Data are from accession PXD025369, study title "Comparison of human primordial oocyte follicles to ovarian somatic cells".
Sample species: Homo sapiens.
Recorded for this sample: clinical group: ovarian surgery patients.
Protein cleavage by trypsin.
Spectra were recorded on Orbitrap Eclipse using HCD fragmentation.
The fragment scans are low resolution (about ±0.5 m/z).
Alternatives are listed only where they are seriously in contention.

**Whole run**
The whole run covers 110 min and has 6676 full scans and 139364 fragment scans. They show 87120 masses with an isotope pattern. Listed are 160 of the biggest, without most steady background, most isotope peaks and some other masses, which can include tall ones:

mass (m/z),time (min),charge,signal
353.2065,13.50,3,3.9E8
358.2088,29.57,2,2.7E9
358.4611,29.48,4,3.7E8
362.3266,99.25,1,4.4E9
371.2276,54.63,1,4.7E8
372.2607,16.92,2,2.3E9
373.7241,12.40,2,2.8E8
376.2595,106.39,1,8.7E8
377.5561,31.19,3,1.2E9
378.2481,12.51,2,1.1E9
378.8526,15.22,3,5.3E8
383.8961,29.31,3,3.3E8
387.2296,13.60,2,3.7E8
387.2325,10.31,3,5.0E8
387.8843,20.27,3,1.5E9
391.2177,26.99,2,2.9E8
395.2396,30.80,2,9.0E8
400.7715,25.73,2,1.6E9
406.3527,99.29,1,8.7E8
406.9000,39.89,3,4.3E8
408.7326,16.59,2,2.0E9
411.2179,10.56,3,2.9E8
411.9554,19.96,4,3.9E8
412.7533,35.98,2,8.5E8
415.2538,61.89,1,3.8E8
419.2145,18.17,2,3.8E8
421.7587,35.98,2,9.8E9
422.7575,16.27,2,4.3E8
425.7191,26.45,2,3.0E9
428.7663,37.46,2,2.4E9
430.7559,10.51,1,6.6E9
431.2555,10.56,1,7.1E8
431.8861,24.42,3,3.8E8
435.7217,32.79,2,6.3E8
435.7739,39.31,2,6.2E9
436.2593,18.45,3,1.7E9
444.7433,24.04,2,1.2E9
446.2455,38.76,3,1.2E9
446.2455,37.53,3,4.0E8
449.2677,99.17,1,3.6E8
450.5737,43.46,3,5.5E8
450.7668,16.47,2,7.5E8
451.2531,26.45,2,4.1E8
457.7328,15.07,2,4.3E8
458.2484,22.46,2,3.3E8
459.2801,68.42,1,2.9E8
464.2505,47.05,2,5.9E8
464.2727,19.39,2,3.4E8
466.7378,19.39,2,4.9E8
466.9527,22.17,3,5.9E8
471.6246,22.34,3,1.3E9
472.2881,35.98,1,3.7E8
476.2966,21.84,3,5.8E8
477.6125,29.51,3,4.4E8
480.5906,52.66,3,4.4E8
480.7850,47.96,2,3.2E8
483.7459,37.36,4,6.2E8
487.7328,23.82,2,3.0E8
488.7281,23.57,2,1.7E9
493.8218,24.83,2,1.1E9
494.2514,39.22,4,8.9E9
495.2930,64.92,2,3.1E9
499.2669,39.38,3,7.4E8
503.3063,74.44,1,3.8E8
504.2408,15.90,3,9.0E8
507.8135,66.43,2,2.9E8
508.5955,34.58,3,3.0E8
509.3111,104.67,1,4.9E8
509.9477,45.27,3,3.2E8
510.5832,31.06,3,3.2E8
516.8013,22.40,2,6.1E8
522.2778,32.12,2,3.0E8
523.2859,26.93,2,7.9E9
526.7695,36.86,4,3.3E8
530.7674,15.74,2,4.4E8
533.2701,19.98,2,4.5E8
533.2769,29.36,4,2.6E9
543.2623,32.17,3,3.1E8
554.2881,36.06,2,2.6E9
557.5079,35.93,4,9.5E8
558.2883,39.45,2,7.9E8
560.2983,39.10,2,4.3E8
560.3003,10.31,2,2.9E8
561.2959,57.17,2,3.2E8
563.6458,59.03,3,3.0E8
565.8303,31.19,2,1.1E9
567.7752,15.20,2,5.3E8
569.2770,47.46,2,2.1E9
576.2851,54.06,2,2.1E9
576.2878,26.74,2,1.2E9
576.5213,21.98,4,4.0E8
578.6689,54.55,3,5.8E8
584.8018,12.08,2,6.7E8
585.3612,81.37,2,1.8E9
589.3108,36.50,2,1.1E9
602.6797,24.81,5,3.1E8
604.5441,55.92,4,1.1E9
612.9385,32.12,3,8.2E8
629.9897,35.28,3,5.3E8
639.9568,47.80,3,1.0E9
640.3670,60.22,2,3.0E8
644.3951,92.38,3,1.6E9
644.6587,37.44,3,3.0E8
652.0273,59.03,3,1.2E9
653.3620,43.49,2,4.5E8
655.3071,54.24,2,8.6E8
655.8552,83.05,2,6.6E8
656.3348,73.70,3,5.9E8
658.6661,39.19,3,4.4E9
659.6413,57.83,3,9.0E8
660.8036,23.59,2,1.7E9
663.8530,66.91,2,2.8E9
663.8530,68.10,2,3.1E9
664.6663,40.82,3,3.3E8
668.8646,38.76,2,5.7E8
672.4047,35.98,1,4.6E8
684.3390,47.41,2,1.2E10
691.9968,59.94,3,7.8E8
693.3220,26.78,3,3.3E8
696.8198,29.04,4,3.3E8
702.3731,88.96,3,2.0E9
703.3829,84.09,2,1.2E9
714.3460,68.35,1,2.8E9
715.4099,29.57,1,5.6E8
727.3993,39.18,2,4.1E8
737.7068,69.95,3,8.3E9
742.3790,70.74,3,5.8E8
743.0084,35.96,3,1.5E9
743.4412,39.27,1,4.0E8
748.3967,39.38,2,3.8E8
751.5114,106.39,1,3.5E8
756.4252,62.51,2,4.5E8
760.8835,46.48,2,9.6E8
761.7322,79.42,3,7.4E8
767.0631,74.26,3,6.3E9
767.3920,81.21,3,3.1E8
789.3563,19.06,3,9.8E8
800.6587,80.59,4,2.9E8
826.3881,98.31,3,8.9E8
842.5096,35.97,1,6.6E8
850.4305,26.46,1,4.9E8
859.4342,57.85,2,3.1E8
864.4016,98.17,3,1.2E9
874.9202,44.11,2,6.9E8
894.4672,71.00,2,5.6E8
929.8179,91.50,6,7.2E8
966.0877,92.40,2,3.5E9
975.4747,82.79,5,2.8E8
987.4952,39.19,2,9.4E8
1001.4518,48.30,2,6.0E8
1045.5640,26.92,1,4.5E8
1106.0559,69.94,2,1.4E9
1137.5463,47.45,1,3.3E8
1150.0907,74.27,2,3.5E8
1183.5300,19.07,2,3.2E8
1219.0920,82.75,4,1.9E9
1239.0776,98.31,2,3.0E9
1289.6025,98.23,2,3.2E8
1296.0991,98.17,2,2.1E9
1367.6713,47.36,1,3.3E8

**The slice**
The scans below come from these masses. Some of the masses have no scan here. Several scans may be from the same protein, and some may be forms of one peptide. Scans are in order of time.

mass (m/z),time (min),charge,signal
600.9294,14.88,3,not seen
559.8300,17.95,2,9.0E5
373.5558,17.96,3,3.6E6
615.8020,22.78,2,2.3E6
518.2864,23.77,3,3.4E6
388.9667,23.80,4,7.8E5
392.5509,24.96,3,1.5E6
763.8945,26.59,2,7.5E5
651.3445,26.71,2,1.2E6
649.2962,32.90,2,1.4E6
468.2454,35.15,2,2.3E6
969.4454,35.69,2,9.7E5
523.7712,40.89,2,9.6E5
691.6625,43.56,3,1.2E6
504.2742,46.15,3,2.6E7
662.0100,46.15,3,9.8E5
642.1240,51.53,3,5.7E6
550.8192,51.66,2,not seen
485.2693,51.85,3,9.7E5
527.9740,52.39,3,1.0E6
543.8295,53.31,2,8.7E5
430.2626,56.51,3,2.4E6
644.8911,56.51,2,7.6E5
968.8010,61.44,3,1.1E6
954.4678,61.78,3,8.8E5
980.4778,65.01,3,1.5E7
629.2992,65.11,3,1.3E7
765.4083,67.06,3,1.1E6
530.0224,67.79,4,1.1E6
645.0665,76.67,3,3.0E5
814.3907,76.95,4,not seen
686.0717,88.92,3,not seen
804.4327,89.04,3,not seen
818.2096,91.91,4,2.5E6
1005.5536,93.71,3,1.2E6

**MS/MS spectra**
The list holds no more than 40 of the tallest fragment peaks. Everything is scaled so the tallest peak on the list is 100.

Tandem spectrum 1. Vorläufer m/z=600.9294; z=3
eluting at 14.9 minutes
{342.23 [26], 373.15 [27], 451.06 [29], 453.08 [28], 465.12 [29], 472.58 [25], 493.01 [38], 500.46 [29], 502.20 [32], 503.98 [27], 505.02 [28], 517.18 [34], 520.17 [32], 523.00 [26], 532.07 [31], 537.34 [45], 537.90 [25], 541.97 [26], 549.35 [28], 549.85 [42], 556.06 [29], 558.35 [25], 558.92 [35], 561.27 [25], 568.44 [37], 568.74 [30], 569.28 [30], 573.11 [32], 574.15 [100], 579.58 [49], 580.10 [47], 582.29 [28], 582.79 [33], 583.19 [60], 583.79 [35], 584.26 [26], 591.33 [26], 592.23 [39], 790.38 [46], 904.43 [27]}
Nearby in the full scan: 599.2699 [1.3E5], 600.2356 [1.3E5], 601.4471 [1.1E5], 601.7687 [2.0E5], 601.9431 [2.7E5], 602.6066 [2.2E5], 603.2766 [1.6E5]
Top hit: M(+15.99)QDTM(+15.99)EENSESALRK
Conf.: 0.90
Identified fragments: 574.15: y5; 790.38: y7; 549.85: b9^2; 517.18: y9^2; 453.08: y8^2; 904.43: y8; 373.15: b3-H2O

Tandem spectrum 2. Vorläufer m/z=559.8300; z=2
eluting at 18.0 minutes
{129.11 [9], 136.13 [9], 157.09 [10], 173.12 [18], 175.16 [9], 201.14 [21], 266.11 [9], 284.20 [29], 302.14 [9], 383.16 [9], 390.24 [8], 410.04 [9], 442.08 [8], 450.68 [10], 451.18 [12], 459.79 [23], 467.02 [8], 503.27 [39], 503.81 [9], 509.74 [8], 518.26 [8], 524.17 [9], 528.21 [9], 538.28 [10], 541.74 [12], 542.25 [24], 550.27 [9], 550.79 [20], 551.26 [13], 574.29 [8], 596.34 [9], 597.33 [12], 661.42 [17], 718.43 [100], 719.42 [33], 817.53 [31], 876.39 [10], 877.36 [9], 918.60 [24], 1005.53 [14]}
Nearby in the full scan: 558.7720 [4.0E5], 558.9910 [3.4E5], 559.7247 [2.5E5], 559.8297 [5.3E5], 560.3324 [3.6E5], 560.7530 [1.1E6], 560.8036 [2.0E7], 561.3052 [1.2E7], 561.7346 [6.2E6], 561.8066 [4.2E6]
Top hit: LSTVGSAISRK
Conf.: 0.99
Identified fragments: 718.43: y7; 503.27: y4; 719.42: y7 M+1; 817.53: y8; 284.20: b3-H2O; 918.60: y9; 459.79: y9^2; 201.14: b2; 550.79: parent-H2O^2; 173.12: a2; 661.42: y6; 1005.53: y10; 302.14: b3; 383.16: b4-H2O; 129.11: y1-H2O; 390.24: y3; 574.29: y5

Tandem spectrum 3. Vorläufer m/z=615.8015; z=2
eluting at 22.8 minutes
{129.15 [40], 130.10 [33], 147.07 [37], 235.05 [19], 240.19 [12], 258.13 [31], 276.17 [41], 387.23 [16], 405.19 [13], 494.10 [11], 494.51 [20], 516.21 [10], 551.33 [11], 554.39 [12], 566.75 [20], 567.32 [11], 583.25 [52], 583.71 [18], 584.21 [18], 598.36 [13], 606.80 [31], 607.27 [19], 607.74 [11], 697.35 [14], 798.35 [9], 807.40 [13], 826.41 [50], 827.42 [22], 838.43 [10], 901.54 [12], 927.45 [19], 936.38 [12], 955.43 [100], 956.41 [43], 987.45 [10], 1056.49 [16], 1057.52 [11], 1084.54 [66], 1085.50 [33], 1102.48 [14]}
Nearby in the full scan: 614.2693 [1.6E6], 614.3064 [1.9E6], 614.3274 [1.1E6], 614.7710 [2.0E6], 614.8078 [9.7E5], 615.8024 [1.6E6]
Top hit: (+42.01)-SNPRSLEEEK
Conf.: 0.99
Identified fragments: 955.43: b8; 1084.54: b9; 826.41: b7; 956.41: b8 M+1; 276.17: y2; 129.15: y1-H2O; 147.07: y1; 1085.50: b9 M+1; 606.80: parent-H2O^2; 258.13: y2-H2O; 827.42: b7 M+1; 494.51: y8^2; 927.45: a8; 387.23: y3-H2O; 1056.49: a9; 697.35: b6; 405.19: y3; 551.33: y9^2; 567.32: b5-NH3; 987.45: y8; 516.21: y4-H2O

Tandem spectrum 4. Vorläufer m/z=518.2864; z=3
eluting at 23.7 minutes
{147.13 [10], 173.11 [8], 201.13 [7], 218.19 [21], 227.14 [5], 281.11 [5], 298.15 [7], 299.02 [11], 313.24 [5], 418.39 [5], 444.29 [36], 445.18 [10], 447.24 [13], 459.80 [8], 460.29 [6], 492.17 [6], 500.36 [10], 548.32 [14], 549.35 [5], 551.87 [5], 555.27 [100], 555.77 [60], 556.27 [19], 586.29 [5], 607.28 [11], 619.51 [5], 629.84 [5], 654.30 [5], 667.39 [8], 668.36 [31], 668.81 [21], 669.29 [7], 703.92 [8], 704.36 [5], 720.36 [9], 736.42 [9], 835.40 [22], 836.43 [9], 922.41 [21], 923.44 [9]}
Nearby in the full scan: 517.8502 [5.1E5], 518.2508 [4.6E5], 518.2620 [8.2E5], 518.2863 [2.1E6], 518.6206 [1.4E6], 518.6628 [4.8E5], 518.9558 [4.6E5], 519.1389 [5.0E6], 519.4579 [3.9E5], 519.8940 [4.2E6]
Top hit: RREPITLQDPEAK
Conf.: 0.90
Identified fragments: 555.27: b9^2; 444.29: y4; 668.36: b11^2; 218.19: y2; 147.13: y1; 445.18: y4 M+1; 736.42: b6-NH3; 703.92: b12^2; 201.13: y2-NH3; 313.24: b2

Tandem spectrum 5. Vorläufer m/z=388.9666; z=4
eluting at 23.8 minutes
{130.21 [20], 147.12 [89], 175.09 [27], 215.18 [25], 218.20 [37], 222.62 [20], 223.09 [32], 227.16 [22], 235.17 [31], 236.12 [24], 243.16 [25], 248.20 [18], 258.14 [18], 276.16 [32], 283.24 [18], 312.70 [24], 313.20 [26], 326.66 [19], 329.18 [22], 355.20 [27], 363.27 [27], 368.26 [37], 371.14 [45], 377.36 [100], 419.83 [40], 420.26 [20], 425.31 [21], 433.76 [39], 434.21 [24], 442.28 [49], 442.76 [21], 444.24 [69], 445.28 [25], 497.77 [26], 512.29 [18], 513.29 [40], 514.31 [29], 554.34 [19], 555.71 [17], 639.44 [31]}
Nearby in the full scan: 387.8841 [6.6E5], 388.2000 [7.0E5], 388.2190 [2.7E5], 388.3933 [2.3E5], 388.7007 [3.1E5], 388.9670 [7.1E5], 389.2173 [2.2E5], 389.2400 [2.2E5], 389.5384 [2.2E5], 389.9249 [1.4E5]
The same neutral mass as scan 4, at another charge and at about the same time. The peaks in common include that scan's b2, y1, y2 and y4.
Top hit: RREPITLQDPEAK
Conf.: 0.99
Identified fragments: 377.36: b6^2; 147.12: y1; 444.24: y4; 442.28: b3; 433.76: b7^2; 368.26: b6-H2O^2; 218.20: y2; 497.77: b8^2; 313.20: b2; 445.28: y4 M+1; 329.18: y3-H2O; 222.62: y4^2; 326.66: b5^2

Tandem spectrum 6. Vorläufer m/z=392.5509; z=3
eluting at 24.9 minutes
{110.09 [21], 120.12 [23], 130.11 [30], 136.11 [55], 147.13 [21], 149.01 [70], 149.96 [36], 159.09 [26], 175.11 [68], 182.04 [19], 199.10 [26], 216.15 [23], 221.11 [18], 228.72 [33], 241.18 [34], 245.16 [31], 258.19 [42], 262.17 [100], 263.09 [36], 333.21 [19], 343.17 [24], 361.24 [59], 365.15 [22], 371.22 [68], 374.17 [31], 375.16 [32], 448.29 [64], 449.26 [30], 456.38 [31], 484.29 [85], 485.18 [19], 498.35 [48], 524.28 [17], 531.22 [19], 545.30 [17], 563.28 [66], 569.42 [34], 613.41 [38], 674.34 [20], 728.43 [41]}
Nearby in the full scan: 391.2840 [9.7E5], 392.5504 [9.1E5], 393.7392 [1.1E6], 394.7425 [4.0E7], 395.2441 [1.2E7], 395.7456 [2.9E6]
Top hit: TRLLEDSVSR
Conf.: 0.99
Identified fragments: 262.17: y2; 484.29: b4; 371.22: b3; 175.11: y1; 563.28: y5; 448.29: y4; 361.24: y3; 258.19: b2; 728.43: b6; 613.41: b5; 241.18: b2-NH3; 343.17: a3 or y3-H2O; 365.15: b6^2; 674.34: y6-H2O; 485.18: b4 M+1; 545.30: y5-H2O

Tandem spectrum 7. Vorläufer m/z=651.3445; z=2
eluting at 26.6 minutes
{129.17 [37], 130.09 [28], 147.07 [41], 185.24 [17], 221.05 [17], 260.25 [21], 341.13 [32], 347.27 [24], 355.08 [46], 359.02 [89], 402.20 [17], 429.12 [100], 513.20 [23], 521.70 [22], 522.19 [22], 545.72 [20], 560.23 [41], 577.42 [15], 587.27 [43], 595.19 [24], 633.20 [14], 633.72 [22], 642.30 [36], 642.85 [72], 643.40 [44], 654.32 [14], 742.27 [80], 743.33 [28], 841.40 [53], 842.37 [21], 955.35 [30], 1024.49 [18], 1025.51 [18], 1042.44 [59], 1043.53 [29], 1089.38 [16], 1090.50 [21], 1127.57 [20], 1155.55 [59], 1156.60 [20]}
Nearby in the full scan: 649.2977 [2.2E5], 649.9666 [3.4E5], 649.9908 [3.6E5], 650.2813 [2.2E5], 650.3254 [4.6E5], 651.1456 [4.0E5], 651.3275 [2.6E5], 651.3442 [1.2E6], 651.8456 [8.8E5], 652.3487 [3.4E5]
Top hit: RNLENDVNSLK
Conf.: 0.99
Identified fragments: 742.27: b6; 1042.44: b9; 1155.55: b10; 841.40: b7; 560.23: y5; 147.07: y1; 129.17: a1; 642.30: parent-H2O^2; 955.35: b8; 1043.53: b9 M+1; 743.33: b6 M+1; 347.27: y3; 513.20: b4; 521.70: b9^2; 842.37: b7 M+1; 260.25: y2; 1156.60: b10 M+1; 1127.57: y10-H2O or a10; 1024.49: b9-H2O

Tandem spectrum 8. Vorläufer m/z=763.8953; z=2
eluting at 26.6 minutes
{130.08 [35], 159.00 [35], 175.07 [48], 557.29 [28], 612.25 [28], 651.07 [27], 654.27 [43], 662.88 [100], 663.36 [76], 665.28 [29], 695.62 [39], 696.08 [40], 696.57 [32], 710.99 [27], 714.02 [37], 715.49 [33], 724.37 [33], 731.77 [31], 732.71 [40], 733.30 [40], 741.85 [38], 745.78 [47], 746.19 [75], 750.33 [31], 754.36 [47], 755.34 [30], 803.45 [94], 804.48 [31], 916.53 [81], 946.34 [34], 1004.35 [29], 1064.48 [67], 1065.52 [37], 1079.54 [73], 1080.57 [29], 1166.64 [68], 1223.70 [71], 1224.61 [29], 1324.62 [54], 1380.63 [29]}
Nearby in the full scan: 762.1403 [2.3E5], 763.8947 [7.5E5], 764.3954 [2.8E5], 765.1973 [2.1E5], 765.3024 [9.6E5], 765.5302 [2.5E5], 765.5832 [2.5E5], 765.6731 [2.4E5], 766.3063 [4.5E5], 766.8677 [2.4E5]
Top hit: TTTGSYIANRVTDK
Conf.: 0.99
Identified fragments: 662.88: y12^2; 803.45: y7; 916.53: y8; 1079.54: y9; 1223.70: y11; 1166.64: y10; 1324.62: y12; 175.07: a2; 724.37: b7; 804.48: y7 M+1; 1380.63: b13; 1080.57: y9 M+1; 1224.61: y11 M+1; 612.25: y11^2

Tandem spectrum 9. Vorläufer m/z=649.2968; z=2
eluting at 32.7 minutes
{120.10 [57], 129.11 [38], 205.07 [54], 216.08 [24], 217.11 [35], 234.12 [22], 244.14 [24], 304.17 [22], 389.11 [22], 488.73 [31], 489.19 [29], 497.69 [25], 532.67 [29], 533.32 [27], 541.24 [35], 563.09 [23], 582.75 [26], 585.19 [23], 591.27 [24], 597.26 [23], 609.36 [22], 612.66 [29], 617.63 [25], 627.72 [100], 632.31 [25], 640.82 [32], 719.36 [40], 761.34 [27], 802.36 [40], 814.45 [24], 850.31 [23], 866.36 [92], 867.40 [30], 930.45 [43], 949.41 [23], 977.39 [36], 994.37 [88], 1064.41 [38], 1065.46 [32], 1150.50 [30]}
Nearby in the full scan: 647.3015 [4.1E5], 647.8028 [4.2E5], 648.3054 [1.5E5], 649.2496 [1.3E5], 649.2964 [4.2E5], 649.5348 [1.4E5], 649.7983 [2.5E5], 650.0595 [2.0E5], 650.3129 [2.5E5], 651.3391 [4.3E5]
Top hit: FGVQM(+15.99)DRVDQS
Conf.: 0.99
Identified fragments: 866.36: y7; 994.37: y8; 205.07: b2; 719.36: y6; 1064.41: b9; 977.39: y8-NH3; 217.11: y2-NH3; 1065.46: b9 M+1; 867.40: y7 M+1; 1150.50: y10; 532.67: b9^2; 497.69: y8^2; 216.08: y2-H2O; 850.31: b7; 949.41: b8; 234.12: y2; 304.17: b3

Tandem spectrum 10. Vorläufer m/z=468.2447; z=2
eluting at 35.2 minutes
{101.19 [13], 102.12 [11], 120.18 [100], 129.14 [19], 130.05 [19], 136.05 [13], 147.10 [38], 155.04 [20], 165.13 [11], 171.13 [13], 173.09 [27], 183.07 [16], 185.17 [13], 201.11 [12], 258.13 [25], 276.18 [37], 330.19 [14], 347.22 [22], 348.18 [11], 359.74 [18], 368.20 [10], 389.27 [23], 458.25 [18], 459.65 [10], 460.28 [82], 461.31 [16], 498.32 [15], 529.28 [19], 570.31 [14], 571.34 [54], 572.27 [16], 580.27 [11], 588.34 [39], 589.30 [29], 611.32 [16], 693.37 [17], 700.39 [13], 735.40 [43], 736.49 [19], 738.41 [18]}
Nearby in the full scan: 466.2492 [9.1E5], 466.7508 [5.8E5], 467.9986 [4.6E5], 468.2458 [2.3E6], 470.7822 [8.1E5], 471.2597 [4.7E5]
Top hit: EAFQALEK
Conf.: 0.95
Identified fragments: 120.18: imm F; 460.28: y4; 571.34: y5-NH3; 735.40: y6; 588.34: y5; 147.10: y1; 276.18: y2; 173.09: a2; 258.13: y2-H2O; 389.27: y3; 129.14: y1-H2O; 736.49: y6 M+1; 529.28: b5-H2O; 458.25: b4-H2O; 183.07: b2-H2O; 461.31: y4 M+1; 572.27: y5-NH3 M+1; 330.19: b3-H2O; 570.31: y5-H2O; 201.11: b2; 348.18: b3; 368.20: y6^2

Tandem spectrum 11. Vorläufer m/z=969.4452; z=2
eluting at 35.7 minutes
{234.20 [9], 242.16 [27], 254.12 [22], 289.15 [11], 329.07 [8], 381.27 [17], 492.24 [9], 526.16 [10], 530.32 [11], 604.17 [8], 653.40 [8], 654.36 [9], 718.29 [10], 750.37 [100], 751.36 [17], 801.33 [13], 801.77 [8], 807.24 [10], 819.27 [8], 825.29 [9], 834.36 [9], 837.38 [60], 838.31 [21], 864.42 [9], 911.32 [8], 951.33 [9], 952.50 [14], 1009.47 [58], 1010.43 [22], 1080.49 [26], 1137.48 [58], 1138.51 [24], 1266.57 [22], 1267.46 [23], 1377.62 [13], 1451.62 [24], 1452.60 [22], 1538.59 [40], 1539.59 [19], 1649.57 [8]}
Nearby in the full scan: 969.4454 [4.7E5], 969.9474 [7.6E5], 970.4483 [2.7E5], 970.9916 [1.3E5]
Top hit: ASLQSGQEGAGDSPGSQFSK
Conf.: 0.99
Identified fragments: 750.37: y7; 837.38: y8; 1009.47: y10; 1137.48: y12; 1538.59: y16; 1080.49: y11; 1451.62: y15; 1138.51: y12 M+1; 1267.46: b14-H2O; 1266.57: y13; 254.12: b3-H2O; 1452.60: y15 M+1; 1010.43: y10 M+1; 838.31: y8 M+1; 1539.59: y16 M+1; 381.27: y3; 751.36: y7 M+1; 952.50: y9; 1377.62: y14-NH3; 801.33: b8; 526.16: b6-H2O; 234.20: y2; 654.36: b7-H2O; 492.24: y4-NH3; 834.36: y17^2; 653.40: y6; 911.32: b10-H2O; 1649.57: y17-NH3

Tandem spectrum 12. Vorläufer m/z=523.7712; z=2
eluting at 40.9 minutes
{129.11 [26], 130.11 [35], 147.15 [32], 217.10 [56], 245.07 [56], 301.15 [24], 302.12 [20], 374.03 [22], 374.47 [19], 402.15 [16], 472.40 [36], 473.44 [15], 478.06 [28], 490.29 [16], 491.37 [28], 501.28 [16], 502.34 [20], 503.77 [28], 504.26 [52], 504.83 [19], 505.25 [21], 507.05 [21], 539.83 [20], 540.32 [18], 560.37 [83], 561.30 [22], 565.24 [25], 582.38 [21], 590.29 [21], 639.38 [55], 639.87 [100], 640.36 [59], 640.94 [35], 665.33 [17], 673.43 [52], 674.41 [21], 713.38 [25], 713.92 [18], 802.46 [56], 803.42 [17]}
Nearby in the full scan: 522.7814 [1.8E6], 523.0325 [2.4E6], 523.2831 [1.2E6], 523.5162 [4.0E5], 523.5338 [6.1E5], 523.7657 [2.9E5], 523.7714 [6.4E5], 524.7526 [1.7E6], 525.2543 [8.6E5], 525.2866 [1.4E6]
Top hit: DEEISAAAIK
Conf.: 0.99
Identified fragments: 560.37: y6; 802.46: y8; 217.10: a2; 245.07: b2; 673.43: y7; 130.11: y1-NH3; 147.15: y1; 129.11: y1-H2O; 374.03: b3; 561.30: y6 M+1; 674.41: y7 M+1; 803.42: y8 M+1; 402.15: y4 or y8^2

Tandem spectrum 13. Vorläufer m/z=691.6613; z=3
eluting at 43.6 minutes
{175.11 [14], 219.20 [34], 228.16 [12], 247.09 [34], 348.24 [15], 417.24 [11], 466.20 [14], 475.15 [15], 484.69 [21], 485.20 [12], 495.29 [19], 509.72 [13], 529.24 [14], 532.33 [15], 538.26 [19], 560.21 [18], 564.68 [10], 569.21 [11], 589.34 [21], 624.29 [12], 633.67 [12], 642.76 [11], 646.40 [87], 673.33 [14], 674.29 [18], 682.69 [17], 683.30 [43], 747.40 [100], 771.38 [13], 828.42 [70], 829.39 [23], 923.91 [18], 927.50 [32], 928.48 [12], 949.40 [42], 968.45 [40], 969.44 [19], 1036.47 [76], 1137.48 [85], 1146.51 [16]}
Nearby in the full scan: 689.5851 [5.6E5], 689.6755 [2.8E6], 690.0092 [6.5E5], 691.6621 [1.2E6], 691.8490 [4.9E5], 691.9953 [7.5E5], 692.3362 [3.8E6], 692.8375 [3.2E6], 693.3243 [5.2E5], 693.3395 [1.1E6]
Top hit: VQM(+15.99)DRVDQSAVGFEYQGK
Conf.: 0.90
Identified fragments: 646.40: b5; 828.42: y7; 927.50: y8; 829.39: y7 M+1; 495.29: y4; 538.26: b9^2; 923.91: y16^2; 1146.51: b10; 771.38: y6; 228.16: b2; 928.48: y8 M+1; 624.29: y5; 642.76: b12-H2O^2

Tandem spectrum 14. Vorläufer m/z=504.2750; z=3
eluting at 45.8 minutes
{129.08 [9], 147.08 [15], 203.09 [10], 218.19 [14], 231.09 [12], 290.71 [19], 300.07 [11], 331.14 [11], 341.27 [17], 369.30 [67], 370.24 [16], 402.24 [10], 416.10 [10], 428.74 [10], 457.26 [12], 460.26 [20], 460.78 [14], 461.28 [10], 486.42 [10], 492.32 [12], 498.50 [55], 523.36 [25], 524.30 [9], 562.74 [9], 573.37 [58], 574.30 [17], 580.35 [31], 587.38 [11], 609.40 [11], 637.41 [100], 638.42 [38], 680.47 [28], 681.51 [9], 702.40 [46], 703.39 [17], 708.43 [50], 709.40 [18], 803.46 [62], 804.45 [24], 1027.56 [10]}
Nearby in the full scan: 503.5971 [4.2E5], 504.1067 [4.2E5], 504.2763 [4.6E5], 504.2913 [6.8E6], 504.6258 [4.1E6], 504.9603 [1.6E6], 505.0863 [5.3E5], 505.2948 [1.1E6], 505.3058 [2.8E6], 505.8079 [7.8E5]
Top hit: NPLPTGQEITEIAK
Conf.: 0.98
Identified fragments: 803.46: y7; 498.50: parent-H2O^3; 708.43: b7; 580.35: b6; 523.36: b5; 804.45: y7 M+1; 460.26: y4; 290.71: b6^2; 709.40: b7 M+1; 147.08: y1; 218.19: y2; 457.26: y8-H2O^2; 331.14: y3; 402.24: y7^2; 129.08: y1-H2O; 524.30: b5 M+1

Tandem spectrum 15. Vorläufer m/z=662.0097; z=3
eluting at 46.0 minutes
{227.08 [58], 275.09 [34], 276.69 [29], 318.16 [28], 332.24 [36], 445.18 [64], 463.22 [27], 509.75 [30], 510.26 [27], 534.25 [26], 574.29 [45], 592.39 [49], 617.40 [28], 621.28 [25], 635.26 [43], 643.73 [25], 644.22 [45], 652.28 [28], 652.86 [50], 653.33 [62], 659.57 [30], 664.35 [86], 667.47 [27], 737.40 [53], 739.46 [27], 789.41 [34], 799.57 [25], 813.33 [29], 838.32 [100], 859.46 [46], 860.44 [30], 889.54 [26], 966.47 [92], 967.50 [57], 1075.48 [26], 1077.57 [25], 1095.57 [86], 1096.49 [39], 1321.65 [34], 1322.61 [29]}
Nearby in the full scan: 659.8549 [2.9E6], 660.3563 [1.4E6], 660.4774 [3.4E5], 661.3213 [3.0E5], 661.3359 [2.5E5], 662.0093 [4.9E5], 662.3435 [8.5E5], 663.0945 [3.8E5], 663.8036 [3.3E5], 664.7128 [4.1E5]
Top hit: APRLPQPEEGATYEGIQK
Conf.: 0.85
Also possible: APRIPQPEEGATYEGIQK (0.15)
Identified fragments (top candidate): 838.32: y7; 966.47: y9; 1095.57: y10; 445.18: y4; 967.50: y9 M+1; 737.40: y6; 574.29: y5; 1096.49: y10 M+1; 332.24: b6^2; 275.09: y2; 1321.65: y12; 509.75: b9^2; 1322.61: y12 M+1; 652.28: y12-H2O^2; 1075.48: b10; 889.54: b8; 1077.57: y10-H2O

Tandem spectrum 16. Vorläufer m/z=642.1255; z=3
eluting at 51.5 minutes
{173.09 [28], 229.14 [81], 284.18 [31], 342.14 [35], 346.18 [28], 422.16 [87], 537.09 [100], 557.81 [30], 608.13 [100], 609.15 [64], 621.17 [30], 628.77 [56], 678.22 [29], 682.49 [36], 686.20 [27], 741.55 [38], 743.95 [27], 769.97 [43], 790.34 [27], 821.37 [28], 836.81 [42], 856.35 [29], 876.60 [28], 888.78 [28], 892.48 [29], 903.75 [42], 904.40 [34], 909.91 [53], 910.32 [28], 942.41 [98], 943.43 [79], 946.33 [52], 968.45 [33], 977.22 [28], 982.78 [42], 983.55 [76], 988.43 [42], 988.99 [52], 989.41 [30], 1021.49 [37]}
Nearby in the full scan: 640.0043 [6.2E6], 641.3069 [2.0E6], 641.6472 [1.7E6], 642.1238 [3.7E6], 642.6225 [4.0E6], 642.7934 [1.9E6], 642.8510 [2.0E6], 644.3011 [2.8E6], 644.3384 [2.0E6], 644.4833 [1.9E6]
Top hit: unknown

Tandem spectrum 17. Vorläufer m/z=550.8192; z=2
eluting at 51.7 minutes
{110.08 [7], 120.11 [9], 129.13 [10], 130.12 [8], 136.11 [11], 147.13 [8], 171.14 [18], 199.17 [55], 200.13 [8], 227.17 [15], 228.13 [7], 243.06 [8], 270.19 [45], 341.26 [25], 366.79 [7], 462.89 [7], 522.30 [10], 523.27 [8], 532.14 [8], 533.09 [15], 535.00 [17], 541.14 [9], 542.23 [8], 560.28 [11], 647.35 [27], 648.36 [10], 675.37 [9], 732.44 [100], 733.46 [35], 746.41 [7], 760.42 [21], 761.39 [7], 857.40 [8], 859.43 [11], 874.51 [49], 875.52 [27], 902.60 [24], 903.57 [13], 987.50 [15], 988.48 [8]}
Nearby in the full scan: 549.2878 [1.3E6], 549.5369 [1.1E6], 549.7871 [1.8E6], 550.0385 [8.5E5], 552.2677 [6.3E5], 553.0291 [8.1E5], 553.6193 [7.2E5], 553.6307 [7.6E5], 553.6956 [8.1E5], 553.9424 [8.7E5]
Top hit: ILNLSGNELK
Conf.: 0.95
Identified fragments: 199.17: a2; 874.51: y8; 875.52: y8 M+1; 647.35: y6; 341.26: b3; 760.42: y7; 987.50: y9; 227.17: b2; 560.28: y5; 648.36: y6 M+1; 129.13: y1-H2O; 988.48: y9 M+1; 147.13: y1; 857.40: y8-NH3; 243.06: y2-NH3; 761.39: y7 M+1

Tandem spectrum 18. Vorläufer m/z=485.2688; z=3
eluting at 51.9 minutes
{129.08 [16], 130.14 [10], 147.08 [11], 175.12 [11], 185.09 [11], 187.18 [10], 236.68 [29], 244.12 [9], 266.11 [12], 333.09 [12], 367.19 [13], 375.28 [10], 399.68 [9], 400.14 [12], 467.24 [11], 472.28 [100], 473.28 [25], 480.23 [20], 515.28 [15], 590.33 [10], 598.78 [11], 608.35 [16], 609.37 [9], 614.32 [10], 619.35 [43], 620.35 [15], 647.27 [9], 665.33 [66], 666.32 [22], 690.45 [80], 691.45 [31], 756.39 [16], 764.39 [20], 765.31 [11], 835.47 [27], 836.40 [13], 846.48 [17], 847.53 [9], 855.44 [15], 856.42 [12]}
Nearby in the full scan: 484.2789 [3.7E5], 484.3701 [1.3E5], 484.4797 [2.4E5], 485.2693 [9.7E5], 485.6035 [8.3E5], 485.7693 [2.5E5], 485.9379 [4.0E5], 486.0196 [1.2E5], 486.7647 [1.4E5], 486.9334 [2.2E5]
Top hit: HQTLQGVAFPISR
Conf.: 0.99
Identified fragments: 472.28: y4; 690.45: y6; 665.33: b6; 619.35: y5; 691.45: y6 M+1; 236.68: y4^2; 835.47: b8; 473.28: y4 M+1; 666.32: b6 M+1; 480.23: b4; 764.39: b7; 846.48: y8; 608.35: b5; 620.35: y5 M+1; 367.19: b3; 836.40: b8 M+1; 266.11: b2; 333.09: b6^2; 765.31: b7 M+1; 175.12: y1; 590.33: b5-H2O; 375.28: y3; 847.53: y8 M+1; 244.12: y2-H2O

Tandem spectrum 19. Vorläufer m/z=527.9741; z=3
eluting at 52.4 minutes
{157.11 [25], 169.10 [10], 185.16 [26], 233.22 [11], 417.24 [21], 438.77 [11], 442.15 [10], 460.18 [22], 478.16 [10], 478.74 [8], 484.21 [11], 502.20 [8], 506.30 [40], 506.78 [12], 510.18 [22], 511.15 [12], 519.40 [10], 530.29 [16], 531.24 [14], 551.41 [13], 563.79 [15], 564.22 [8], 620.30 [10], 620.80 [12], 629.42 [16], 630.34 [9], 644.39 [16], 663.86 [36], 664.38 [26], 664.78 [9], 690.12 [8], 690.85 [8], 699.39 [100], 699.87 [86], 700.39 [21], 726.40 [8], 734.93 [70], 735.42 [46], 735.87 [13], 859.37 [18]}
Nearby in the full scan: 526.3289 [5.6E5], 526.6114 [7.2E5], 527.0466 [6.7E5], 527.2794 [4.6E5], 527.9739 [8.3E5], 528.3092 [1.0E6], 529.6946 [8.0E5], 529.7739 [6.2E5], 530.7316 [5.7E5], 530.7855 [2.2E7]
Top hit: LAASLDGARTPLLQR
Conf.: 0.99
Identified fragments: 699.87: y13^2; 734.93: y14^2; 506.30: y9^2; 663.86: y12^2; 185.16: b2; 157.11: a2 or y1-H2O; 563.79: y10^2; 620.80: y11^2; 478.16: y8^2; 478.74: b10^2

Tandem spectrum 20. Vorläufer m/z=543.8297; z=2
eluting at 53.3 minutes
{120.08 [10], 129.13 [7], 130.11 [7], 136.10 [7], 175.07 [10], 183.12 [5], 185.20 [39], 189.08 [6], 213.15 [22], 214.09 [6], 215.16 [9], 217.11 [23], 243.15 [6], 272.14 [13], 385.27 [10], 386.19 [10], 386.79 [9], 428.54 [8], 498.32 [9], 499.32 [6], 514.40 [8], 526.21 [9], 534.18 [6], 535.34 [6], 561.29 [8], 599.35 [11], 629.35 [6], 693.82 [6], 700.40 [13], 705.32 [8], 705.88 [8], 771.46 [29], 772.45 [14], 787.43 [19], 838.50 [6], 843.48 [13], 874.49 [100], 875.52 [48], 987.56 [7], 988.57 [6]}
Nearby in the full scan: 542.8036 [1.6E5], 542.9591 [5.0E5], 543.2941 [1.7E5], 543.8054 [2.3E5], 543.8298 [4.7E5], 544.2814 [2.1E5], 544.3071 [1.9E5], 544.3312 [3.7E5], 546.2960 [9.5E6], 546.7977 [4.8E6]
Top hit: VLSSTTLLPR
Conf.: 0.99
Identified fragments: 874.49: y8; 875.52: y8 M+1; 185.20: a2; 213.15: b2; 787.43: y7; 700.40: y6; 272.14: y2 or a3; 599.35: y5; 175.07: y1; 385.27: y3; 498.32: y4; 561.29: a6; 987.56: y9

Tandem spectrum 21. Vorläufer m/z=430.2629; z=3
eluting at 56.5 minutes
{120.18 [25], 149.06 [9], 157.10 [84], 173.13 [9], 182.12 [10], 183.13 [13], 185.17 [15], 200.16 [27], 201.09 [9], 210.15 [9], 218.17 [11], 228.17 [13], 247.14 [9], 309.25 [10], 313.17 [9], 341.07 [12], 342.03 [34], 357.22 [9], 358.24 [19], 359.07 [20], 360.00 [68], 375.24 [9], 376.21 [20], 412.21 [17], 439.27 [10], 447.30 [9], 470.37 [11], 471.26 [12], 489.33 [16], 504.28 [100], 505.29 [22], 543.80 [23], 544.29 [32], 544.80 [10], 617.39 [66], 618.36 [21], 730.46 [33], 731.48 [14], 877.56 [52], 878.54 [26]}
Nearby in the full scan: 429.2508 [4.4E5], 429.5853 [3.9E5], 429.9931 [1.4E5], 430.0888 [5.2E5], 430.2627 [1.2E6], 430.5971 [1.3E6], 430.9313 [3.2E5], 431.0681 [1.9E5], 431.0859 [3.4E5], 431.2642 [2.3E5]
Top hit: AIQVFLLGGSRK
Conf.: 0.99
Identified fragments: 504.28: y5; 157.10: a2; 617.39: y6; 877.56: y8; 730.46: y7; 878.54: y8 M+1; 120.18: imm F; 543.80: y10-H2O^2; 505.29: y5 M+1; 618.36: y6 M+1; 412.21: b4; 185.17: b2; 731.48: y7 M+1; 439.27: y8^2; 309.25: y6^2; 313.17: b3; 447.30: y4

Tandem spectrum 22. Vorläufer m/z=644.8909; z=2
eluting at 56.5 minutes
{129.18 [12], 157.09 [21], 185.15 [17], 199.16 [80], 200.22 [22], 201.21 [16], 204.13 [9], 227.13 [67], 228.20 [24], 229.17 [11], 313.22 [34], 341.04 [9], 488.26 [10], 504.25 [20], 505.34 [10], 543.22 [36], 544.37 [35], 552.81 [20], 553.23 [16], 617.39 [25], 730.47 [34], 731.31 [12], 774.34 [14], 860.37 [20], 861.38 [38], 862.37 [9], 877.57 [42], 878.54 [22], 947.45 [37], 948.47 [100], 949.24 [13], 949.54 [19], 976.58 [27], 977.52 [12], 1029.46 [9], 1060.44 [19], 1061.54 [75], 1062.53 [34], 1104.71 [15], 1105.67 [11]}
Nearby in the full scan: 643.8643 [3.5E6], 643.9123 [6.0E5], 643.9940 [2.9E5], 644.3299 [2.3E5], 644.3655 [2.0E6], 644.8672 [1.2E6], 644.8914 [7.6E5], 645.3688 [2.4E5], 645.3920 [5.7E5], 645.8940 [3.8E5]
The same neutral mass as scan 21, at another charge and at about the same time. Shared peaks include scan 21's b2, b3, y5, y6, y7 and y8.
Top hit: AIQVFLLGGSRK
Conf.: 0.99
Identified fragments: 877.57: y8; 730.47: y7; 313.22: b3; 976.58: y9; 617.39: y6; 878.54: y8 M+1; 157.09: a2; 552.81: y10^2; 504.25: y5; 185.15: b2; 1104.71: y10; 977.52: y9 M+1; 129.18: y1-H2O; 731.31: y7 M+1; 1105.67: y10 M+1

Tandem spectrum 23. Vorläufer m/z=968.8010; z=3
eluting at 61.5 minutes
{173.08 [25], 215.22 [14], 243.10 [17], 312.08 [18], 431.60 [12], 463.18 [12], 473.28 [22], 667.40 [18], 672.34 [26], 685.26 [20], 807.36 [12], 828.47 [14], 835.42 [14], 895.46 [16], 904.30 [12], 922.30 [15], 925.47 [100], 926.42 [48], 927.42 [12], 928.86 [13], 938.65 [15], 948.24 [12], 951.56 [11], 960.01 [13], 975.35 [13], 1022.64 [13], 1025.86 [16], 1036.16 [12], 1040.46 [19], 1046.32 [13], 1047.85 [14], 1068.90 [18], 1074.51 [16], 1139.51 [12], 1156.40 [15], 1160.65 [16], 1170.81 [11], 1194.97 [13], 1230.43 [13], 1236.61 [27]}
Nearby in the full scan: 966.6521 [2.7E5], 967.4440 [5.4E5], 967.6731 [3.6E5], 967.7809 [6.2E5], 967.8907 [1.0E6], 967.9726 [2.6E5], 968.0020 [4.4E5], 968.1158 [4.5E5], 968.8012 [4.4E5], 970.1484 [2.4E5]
Top hit: ELLTSDSPPHNDIM(+15.99)TPVDPGVAQPNSR via the M+1 peak
Conf.: 0.70
Also possible: ELLTSDSP(+15.99)PHNDIMTPVDPGVAQPNSR via the M+1 peak (0.10); ELLTSDSPP(+15.99)HNDIMTPVDPGVAQPNSR via the M+1 peak (0.05)
Identified fragments (top candidate): 925.47: y9; 926.42: y9 M+1; 1236.61: y12; 672.34: y6; 473.28: y4; 1040.46: y10; 243.10: b2; 215.22: a2; 828.47: y8; 1139.51: y11; 463.18: y9^2

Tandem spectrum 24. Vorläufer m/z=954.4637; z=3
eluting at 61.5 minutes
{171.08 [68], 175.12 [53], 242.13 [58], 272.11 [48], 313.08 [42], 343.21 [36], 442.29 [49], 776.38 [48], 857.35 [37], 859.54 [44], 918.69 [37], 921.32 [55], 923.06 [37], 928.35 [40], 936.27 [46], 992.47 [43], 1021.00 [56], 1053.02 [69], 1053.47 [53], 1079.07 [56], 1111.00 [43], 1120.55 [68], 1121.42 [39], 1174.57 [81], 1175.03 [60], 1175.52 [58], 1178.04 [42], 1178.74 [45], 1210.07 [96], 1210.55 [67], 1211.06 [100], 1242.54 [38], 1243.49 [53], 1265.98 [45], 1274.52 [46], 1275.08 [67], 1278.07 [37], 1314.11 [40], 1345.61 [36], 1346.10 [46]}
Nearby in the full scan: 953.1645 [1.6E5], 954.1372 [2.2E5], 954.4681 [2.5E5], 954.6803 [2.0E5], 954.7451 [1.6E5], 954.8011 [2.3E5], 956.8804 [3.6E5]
Top hit: AVAAEAQDTATRVQSQLQ(+0.98)AM(+15.99)QENVER
Conf.: 0.25
Also possible: AVAAEAQDTATRVQ(+0.98)SQLQAM(+15.99)QENVER (0.25); AVAAEAQDTATRVQSQ(+0.98)LQAM(+15.99)QENVER (0.25); AVAAEAQDTATRVQSQLQAM(+15.99)QENVER via the M+1 peak (0.05)
Identified fragments (top candidate): 1211.06: y21^2; 171.08: b2; 1275.08: y22^2; 1175.03: y20^2; 242.13: b3; 921.32: y7; 175.12: y1; 1053.47: y18^2; 442.29: b5; 1346.10: y24^2; 1111.00: y19^2; 992.47: y8; 313.08: b4; 928.35: b10; 857.35: b9

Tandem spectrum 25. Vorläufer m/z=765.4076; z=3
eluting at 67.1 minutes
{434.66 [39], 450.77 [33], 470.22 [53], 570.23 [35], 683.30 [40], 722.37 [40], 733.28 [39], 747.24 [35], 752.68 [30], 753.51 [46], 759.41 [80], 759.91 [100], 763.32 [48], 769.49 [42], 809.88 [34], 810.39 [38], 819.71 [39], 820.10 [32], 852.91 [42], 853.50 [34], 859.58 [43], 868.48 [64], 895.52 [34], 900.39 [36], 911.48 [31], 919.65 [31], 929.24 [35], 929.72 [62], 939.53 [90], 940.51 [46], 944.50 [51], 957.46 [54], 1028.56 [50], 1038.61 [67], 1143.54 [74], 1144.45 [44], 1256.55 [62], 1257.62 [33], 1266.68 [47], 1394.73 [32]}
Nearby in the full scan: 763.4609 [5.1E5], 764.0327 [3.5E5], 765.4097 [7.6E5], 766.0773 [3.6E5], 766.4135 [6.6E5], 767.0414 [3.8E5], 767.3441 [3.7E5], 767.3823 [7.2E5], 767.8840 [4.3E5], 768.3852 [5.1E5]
Top hit: LRGQDLGQAVLDAGHSVSTLEK
Conf.: 0.99
Identified fragments: 939.53: b9; 759.41: parent-H2O^3; 1143.54: y11; 1038.61: b10; 868.48: b8; 1256.55: y12; 957.46: y9; 470.22: b9^2; 1028.56: y10; 763.32: y7; 1266.68: b12; 940.51: b9 M+1; 1144.45: y11 M+1; 859.58: b17^2; 683.30: b6; 810.39: b16^2; 900.39: y8; 570.23: b5; 1257.62: y12 M+1; 1394.73: b14

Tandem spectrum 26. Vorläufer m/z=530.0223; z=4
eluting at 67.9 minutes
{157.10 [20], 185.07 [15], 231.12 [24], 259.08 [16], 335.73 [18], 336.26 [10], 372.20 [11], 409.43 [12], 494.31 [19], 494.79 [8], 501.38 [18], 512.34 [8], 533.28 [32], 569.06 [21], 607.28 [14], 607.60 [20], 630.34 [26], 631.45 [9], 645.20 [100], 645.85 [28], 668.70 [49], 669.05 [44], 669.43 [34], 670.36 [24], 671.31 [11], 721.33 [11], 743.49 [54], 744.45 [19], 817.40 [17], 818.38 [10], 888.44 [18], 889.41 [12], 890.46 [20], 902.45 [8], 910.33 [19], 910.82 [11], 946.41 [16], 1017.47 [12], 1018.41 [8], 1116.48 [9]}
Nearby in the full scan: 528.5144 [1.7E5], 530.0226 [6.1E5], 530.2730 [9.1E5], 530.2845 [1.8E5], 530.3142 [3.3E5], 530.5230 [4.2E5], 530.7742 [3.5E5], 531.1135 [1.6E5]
Top hit: IALDFQRGNDVAFHFNPR
Conf.: 0.99
Identified fragments: 645.20: y16^3; 668.70: y17^3; 533.28: y4; 569.06: y14^3; 157.10: a2 or y1-H2O; 607.60: y15^3; 494.31: y8^2; 910.33: y15^2; 888.44: y7; 335.73: y5^2; 817.40: y6; 185.07: b2; 889.41: y7 M+1; 409.43: y6^2; 818.38: y6 M+1

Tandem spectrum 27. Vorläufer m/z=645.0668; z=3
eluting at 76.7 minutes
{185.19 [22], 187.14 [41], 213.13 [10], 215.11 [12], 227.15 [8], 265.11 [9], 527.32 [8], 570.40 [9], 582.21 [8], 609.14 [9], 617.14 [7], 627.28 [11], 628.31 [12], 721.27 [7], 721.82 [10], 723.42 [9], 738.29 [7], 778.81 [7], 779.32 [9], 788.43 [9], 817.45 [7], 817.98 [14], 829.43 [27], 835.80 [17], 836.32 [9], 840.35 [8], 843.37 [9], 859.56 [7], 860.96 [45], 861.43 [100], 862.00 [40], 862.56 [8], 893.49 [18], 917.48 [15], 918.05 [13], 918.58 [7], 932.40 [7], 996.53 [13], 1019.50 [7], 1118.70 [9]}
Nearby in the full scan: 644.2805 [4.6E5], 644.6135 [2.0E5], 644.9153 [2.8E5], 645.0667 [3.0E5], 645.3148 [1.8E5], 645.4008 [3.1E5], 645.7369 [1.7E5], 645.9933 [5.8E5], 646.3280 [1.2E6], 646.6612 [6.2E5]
Top hit: VLSSTTLLPRQPLPLGIK
Conf.: 0.90
Identified fragments: 861.43: y16^2; 185.19: a2; 917.48: y17^2; 817.98: y15^2; 213.13: b2; 723.42: y13^2; 1118.70: y10; 527.32: y5

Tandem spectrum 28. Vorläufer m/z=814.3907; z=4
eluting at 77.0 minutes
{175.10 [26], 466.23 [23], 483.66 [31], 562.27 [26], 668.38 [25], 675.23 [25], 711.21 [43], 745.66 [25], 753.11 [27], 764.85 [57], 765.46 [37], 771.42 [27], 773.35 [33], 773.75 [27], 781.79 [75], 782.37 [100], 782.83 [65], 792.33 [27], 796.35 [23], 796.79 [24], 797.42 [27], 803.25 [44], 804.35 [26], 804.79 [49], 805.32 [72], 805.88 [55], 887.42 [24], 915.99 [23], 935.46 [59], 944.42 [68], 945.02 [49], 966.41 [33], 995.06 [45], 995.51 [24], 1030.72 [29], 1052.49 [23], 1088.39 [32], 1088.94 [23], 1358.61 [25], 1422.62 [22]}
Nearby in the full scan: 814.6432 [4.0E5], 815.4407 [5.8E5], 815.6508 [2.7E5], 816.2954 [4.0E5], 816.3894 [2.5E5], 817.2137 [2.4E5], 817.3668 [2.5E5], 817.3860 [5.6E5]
Top hit: YERQPEYLDATGGTLHPYQM(+15.99)EGLNWLR via the M+1 peak
Conf.: 0.85
Identified fragments: 782.37: b14-H2O^2; 944.42: y16^2; 995.06: y17^2; 803.25: b6; 966.41: b7; 1088.39: y19^2; 483.66: b7^2; 1030.72: y18^2; 804.35: b6 M+1; 175.10: y1; 887.42: y7 or y14^2; 915.99: y15^2; 1422.62: y11

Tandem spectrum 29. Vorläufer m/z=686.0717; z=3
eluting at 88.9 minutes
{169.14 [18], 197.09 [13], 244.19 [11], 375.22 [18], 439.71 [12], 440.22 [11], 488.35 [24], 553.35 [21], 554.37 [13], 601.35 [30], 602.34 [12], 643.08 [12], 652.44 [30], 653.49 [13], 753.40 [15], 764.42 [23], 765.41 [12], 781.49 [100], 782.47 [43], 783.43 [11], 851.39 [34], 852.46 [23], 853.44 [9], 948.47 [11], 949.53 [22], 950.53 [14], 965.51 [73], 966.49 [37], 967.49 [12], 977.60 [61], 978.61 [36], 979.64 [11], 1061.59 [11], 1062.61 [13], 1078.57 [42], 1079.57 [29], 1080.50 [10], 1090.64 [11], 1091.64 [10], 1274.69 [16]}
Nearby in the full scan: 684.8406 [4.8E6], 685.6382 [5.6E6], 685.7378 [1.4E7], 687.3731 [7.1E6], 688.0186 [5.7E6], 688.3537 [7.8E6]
Top hit: VRALLVEPVINSYLLAER via the M+1 peak
Conf.: 0.99
Identified fragments: 781.49: b7; 965.51: y8; 977.60: b9; 782.47: b7 M+1; 1078.57: y9; 966.49: y8 M+1; 851.39: y7; 601.35: y5; 652.44: b6; 1079.57: y9 M+1; 488.35: y4; 764.42: y6; 852.46: y7 M+1; 553.35: b5; 375.22: y3; 1274.69: y11; 653.49: b6 M+1; 765.41: y6 M+1; 439.71: b8^2; 602.34: y5 M+1; 1090.64: b10; 1061.59: y9-NH3; 948.47: y8-NH3

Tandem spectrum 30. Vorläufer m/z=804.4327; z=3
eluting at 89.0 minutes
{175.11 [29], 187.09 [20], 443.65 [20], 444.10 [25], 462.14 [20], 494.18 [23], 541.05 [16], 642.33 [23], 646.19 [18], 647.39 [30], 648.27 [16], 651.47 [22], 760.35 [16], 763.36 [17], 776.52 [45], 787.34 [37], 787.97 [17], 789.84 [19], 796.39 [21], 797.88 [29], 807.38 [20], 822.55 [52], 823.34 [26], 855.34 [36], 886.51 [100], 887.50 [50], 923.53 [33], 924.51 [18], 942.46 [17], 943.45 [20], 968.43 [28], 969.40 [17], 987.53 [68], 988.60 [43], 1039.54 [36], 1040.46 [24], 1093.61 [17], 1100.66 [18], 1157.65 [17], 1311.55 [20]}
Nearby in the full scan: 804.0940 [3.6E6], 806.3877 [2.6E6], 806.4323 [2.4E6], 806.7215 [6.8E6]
Top hit: TLADHLGM(+15.99)IAGGTGITPM(+15.99)LQLIR
Conf.: 0.99
Identified fragments: 886.51: y7; 987.53: y8; 887.50: y7 M+1; 988.60: y8 M+1; 1039.54: b10; 855.34: b8; 647.39: b14-H2O^2; 175.11: y1; 968.43: b9; 1040.46: b10 M+1; 642.33: y5; 494.18: y8^2; 651.47: b6; 443.65: y7^2; 1311.55: b14; 187.09: a2; 1100.66: y9; 969.40: b9 M+1; 942.46: b19^2; 763.36: b16^2; 1157.65: y10

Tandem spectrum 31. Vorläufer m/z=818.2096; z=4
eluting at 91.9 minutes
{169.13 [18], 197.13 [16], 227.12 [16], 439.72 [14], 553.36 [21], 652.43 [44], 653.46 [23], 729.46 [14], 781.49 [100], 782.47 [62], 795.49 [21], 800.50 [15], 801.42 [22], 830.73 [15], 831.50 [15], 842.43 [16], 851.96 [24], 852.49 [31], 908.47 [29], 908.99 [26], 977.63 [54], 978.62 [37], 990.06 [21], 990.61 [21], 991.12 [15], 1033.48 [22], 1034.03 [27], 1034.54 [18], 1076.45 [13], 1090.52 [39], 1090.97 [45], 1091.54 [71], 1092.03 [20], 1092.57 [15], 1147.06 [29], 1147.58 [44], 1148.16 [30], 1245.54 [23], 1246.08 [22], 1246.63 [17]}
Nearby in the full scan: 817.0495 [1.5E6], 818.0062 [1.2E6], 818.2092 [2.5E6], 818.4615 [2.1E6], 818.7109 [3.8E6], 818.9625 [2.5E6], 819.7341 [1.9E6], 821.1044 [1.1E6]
Top hit: VRALLVEPVINSYLLAERDLYLENPEIK
Conf.: 0.99
Identified fragments: 781.49: b7; 782.47: b7 M+1; 977.63: b9; 1090.97: y18^2; 652.43: b6; 1147.58: y19^2; 978.62: b9 M+1; 908.47: y15^2; 1034.03: y17^2; 851.96: y14^2; 653.46: b6 M+1; 1245.54: y21^2; 795.49: y13^2; 553.36: b5; 990.06: y16^2; 842.43: y7; 830.73: y21^3; 729.46: y6; 439.72: b8^2; 1076.45: b19^2

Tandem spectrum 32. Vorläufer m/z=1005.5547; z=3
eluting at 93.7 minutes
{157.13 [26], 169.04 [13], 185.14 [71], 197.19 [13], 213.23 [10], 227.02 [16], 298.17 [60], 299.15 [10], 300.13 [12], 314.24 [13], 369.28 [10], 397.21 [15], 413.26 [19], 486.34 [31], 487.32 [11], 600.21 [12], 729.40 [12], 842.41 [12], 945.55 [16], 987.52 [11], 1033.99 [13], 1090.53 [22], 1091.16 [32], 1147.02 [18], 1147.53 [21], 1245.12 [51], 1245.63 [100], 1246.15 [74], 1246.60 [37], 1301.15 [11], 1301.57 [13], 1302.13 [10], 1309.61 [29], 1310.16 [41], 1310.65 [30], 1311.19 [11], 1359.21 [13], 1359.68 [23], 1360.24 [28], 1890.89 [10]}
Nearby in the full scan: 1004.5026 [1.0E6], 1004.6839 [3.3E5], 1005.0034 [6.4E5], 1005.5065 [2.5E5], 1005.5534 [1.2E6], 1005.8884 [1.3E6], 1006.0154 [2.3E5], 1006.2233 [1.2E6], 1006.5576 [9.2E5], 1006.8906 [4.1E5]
Relative to scan 31, this peptide measures about 255.17 Da lighter. The peaks in common include scan 31's y6, y7, y17^2, y18^2, y19^2 and y21^2. Moved by the same mass: scan 31's b5 to 298.17 (b3 here), b6 to 397.21 (b4 here).
Top hit: ALLVEPVINSYLLAERDLYLENPEIK
Conf.: 0.90
Identified fragments: 1245.63: y21^2; 185.14: b2; 298.17: b3; 1310.16: y22^2; 486.34: y4; 157.13: a2; 1359.68: y23^2; 1090.53: y18^2; 1147.53: y19^2; 397.21: b4; 1033.99: y17^2; 600.21: y5; 729.40: y6; 842.41: y7; 1301.15: y22-NH3^2 or y22-H2O^2; 987.52: y8-H2O; 487.32: y4 M+1; 369.28: a4

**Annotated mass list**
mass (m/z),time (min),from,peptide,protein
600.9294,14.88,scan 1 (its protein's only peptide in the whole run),M(+15.99)QDTM(+15.99)EENSESALRK,PTPN2 (rests on one peptide)
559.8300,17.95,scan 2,LSTVGSAISRK,TPD52L2
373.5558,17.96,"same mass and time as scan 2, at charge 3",LSTVGSAISRK,TPD52L2
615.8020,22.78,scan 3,(+42.01)-SNPRSLEEEK,"CASP14, a contaminant"
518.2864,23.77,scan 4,RREPITLQDPEAK,CYB5R2
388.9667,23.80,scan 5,RREPITLQDPEAK,CYB5R2
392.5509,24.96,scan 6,TRLLEDSVSR,PALM
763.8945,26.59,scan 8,TTTGSYIANRVTDK,PSMB6
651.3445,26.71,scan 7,RNLENDVNSLK,ROCK2
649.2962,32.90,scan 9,FGVQM(+15.99)DRVDQS,CTTN
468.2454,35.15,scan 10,EAFQALEK,TWF1
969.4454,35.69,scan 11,ASLQSGQEGAGDSPGSQFSK,FOXO1
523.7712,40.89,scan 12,DEEISAAAIK,ROCK2
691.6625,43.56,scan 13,VQM(+15.99)DRVDQSAVGFEYQGK,CTTN
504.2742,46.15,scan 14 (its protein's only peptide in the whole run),NPLPTGQEITEIAK,POU6F1 (rests on one peptide)
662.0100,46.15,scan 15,APRLPQPEEGATYEGIQK,ALDH1L1 (or a close relative)
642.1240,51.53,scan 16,unknown,-
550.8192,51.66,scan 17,ILNLSGNELK,NXF1
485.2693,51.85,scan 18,HQTLQGVAFPISR,TWF1
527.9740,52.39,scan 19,LAASLDGARTPLLQR,LAMA5
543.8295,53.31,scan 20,VLSSTTLLPR,PALM
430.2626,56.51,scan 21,AIQVFLLGGSRK,LAMA5
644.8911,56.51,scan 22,AIQVFLLGGSRK,LAMA5
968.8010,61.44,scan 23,ELLTSDSPPHNDIM(+15.99)TPVDPGVAQPNSR via the M+1 peak (site uncertain),FOXO1
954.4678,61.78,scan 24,AVAAEAQDTATRVQSQLQ(+0.98)AM(+15.99)QENVER (only a guess),"LAMA5, if the peptide is right"
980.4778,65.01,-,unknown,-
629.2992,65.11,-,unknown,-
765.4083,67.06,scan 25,LRGQDLGQAVLDAGHSVSTLEK,LAMA5
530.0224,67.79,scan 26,IALDFQRGNDVAFHFNPR,LGALS3
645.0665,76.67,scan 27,VLSSTTLLPRQPLPLGIK,PALM
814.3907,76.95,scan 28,YERQPEYLDATGGTLHPYQM(+15.99)EGLNWLR via the M+1 peak,CHD4
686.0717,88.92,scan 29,VRALLVEPVINSYLLAER via the M+1 peak,TGM2
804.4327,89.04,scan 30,TLADHLGM(+15.99)IAGGTGITPM(+15.99)LQLIR,CYB5R2
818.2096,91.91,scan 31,VRALLVEPVINSYLLAERDLYLENPEIK,TGM2
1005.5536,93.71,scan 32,ALLVEPVINSYLLAERDLYLENPEIK,TGM2

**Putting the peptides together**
- Scans 4, 5 and 30: 2 peptides of NADH-cytochrome b5 reductase 2 (CYB5R2, Q6BCY4). These scans cover residues 5-17 and 145-167 of its 276 residues.
- Scans 6, 20 and 27: 3 peptides of Paralemmin-1 (PALM, O75781). These scans cover residues 81-90 and 187-204 of its 387 residues.
- Scans 7 and 12: 2 peptides of Rho-associated protein kinase 2 (ROCK2, O75116). These scans cover residues 527-537 and 1008-1017 of its 1388 residues.
- Scans 9 and 13: 2 peptides of Src substrate cortactin (CTTN, Q14247). These scans cover residues 125-144 of its 550 residues.
- Scans 10 and 18: 2 peptides of Twinfilin-1 (TWF1, Q12792). These scans cover residues 172-192 of its 350 residues.
- Scans 11 and 23: 2 peptides of Forkhead box protein O1 (FOXO1, Q12778). These scans cover residues 275-294 and 464-490 of its 655 residues.
- Scans 19, 21, 22 and 25: 3 peptides of Laminin subunit alpha-5 (LAMA5, O15230). These scans cover residues 2457-2471, 2667-2688 and 3026-3037 of its 3695 residues. Scan 24 may belong here too.
- Scans 29, 31 and 32: 3 peptides of Protein-glutamine gamma-glutamyltransferase 2 (TGM2, P21980). These scans cover residues 563-590 of its 687 residues.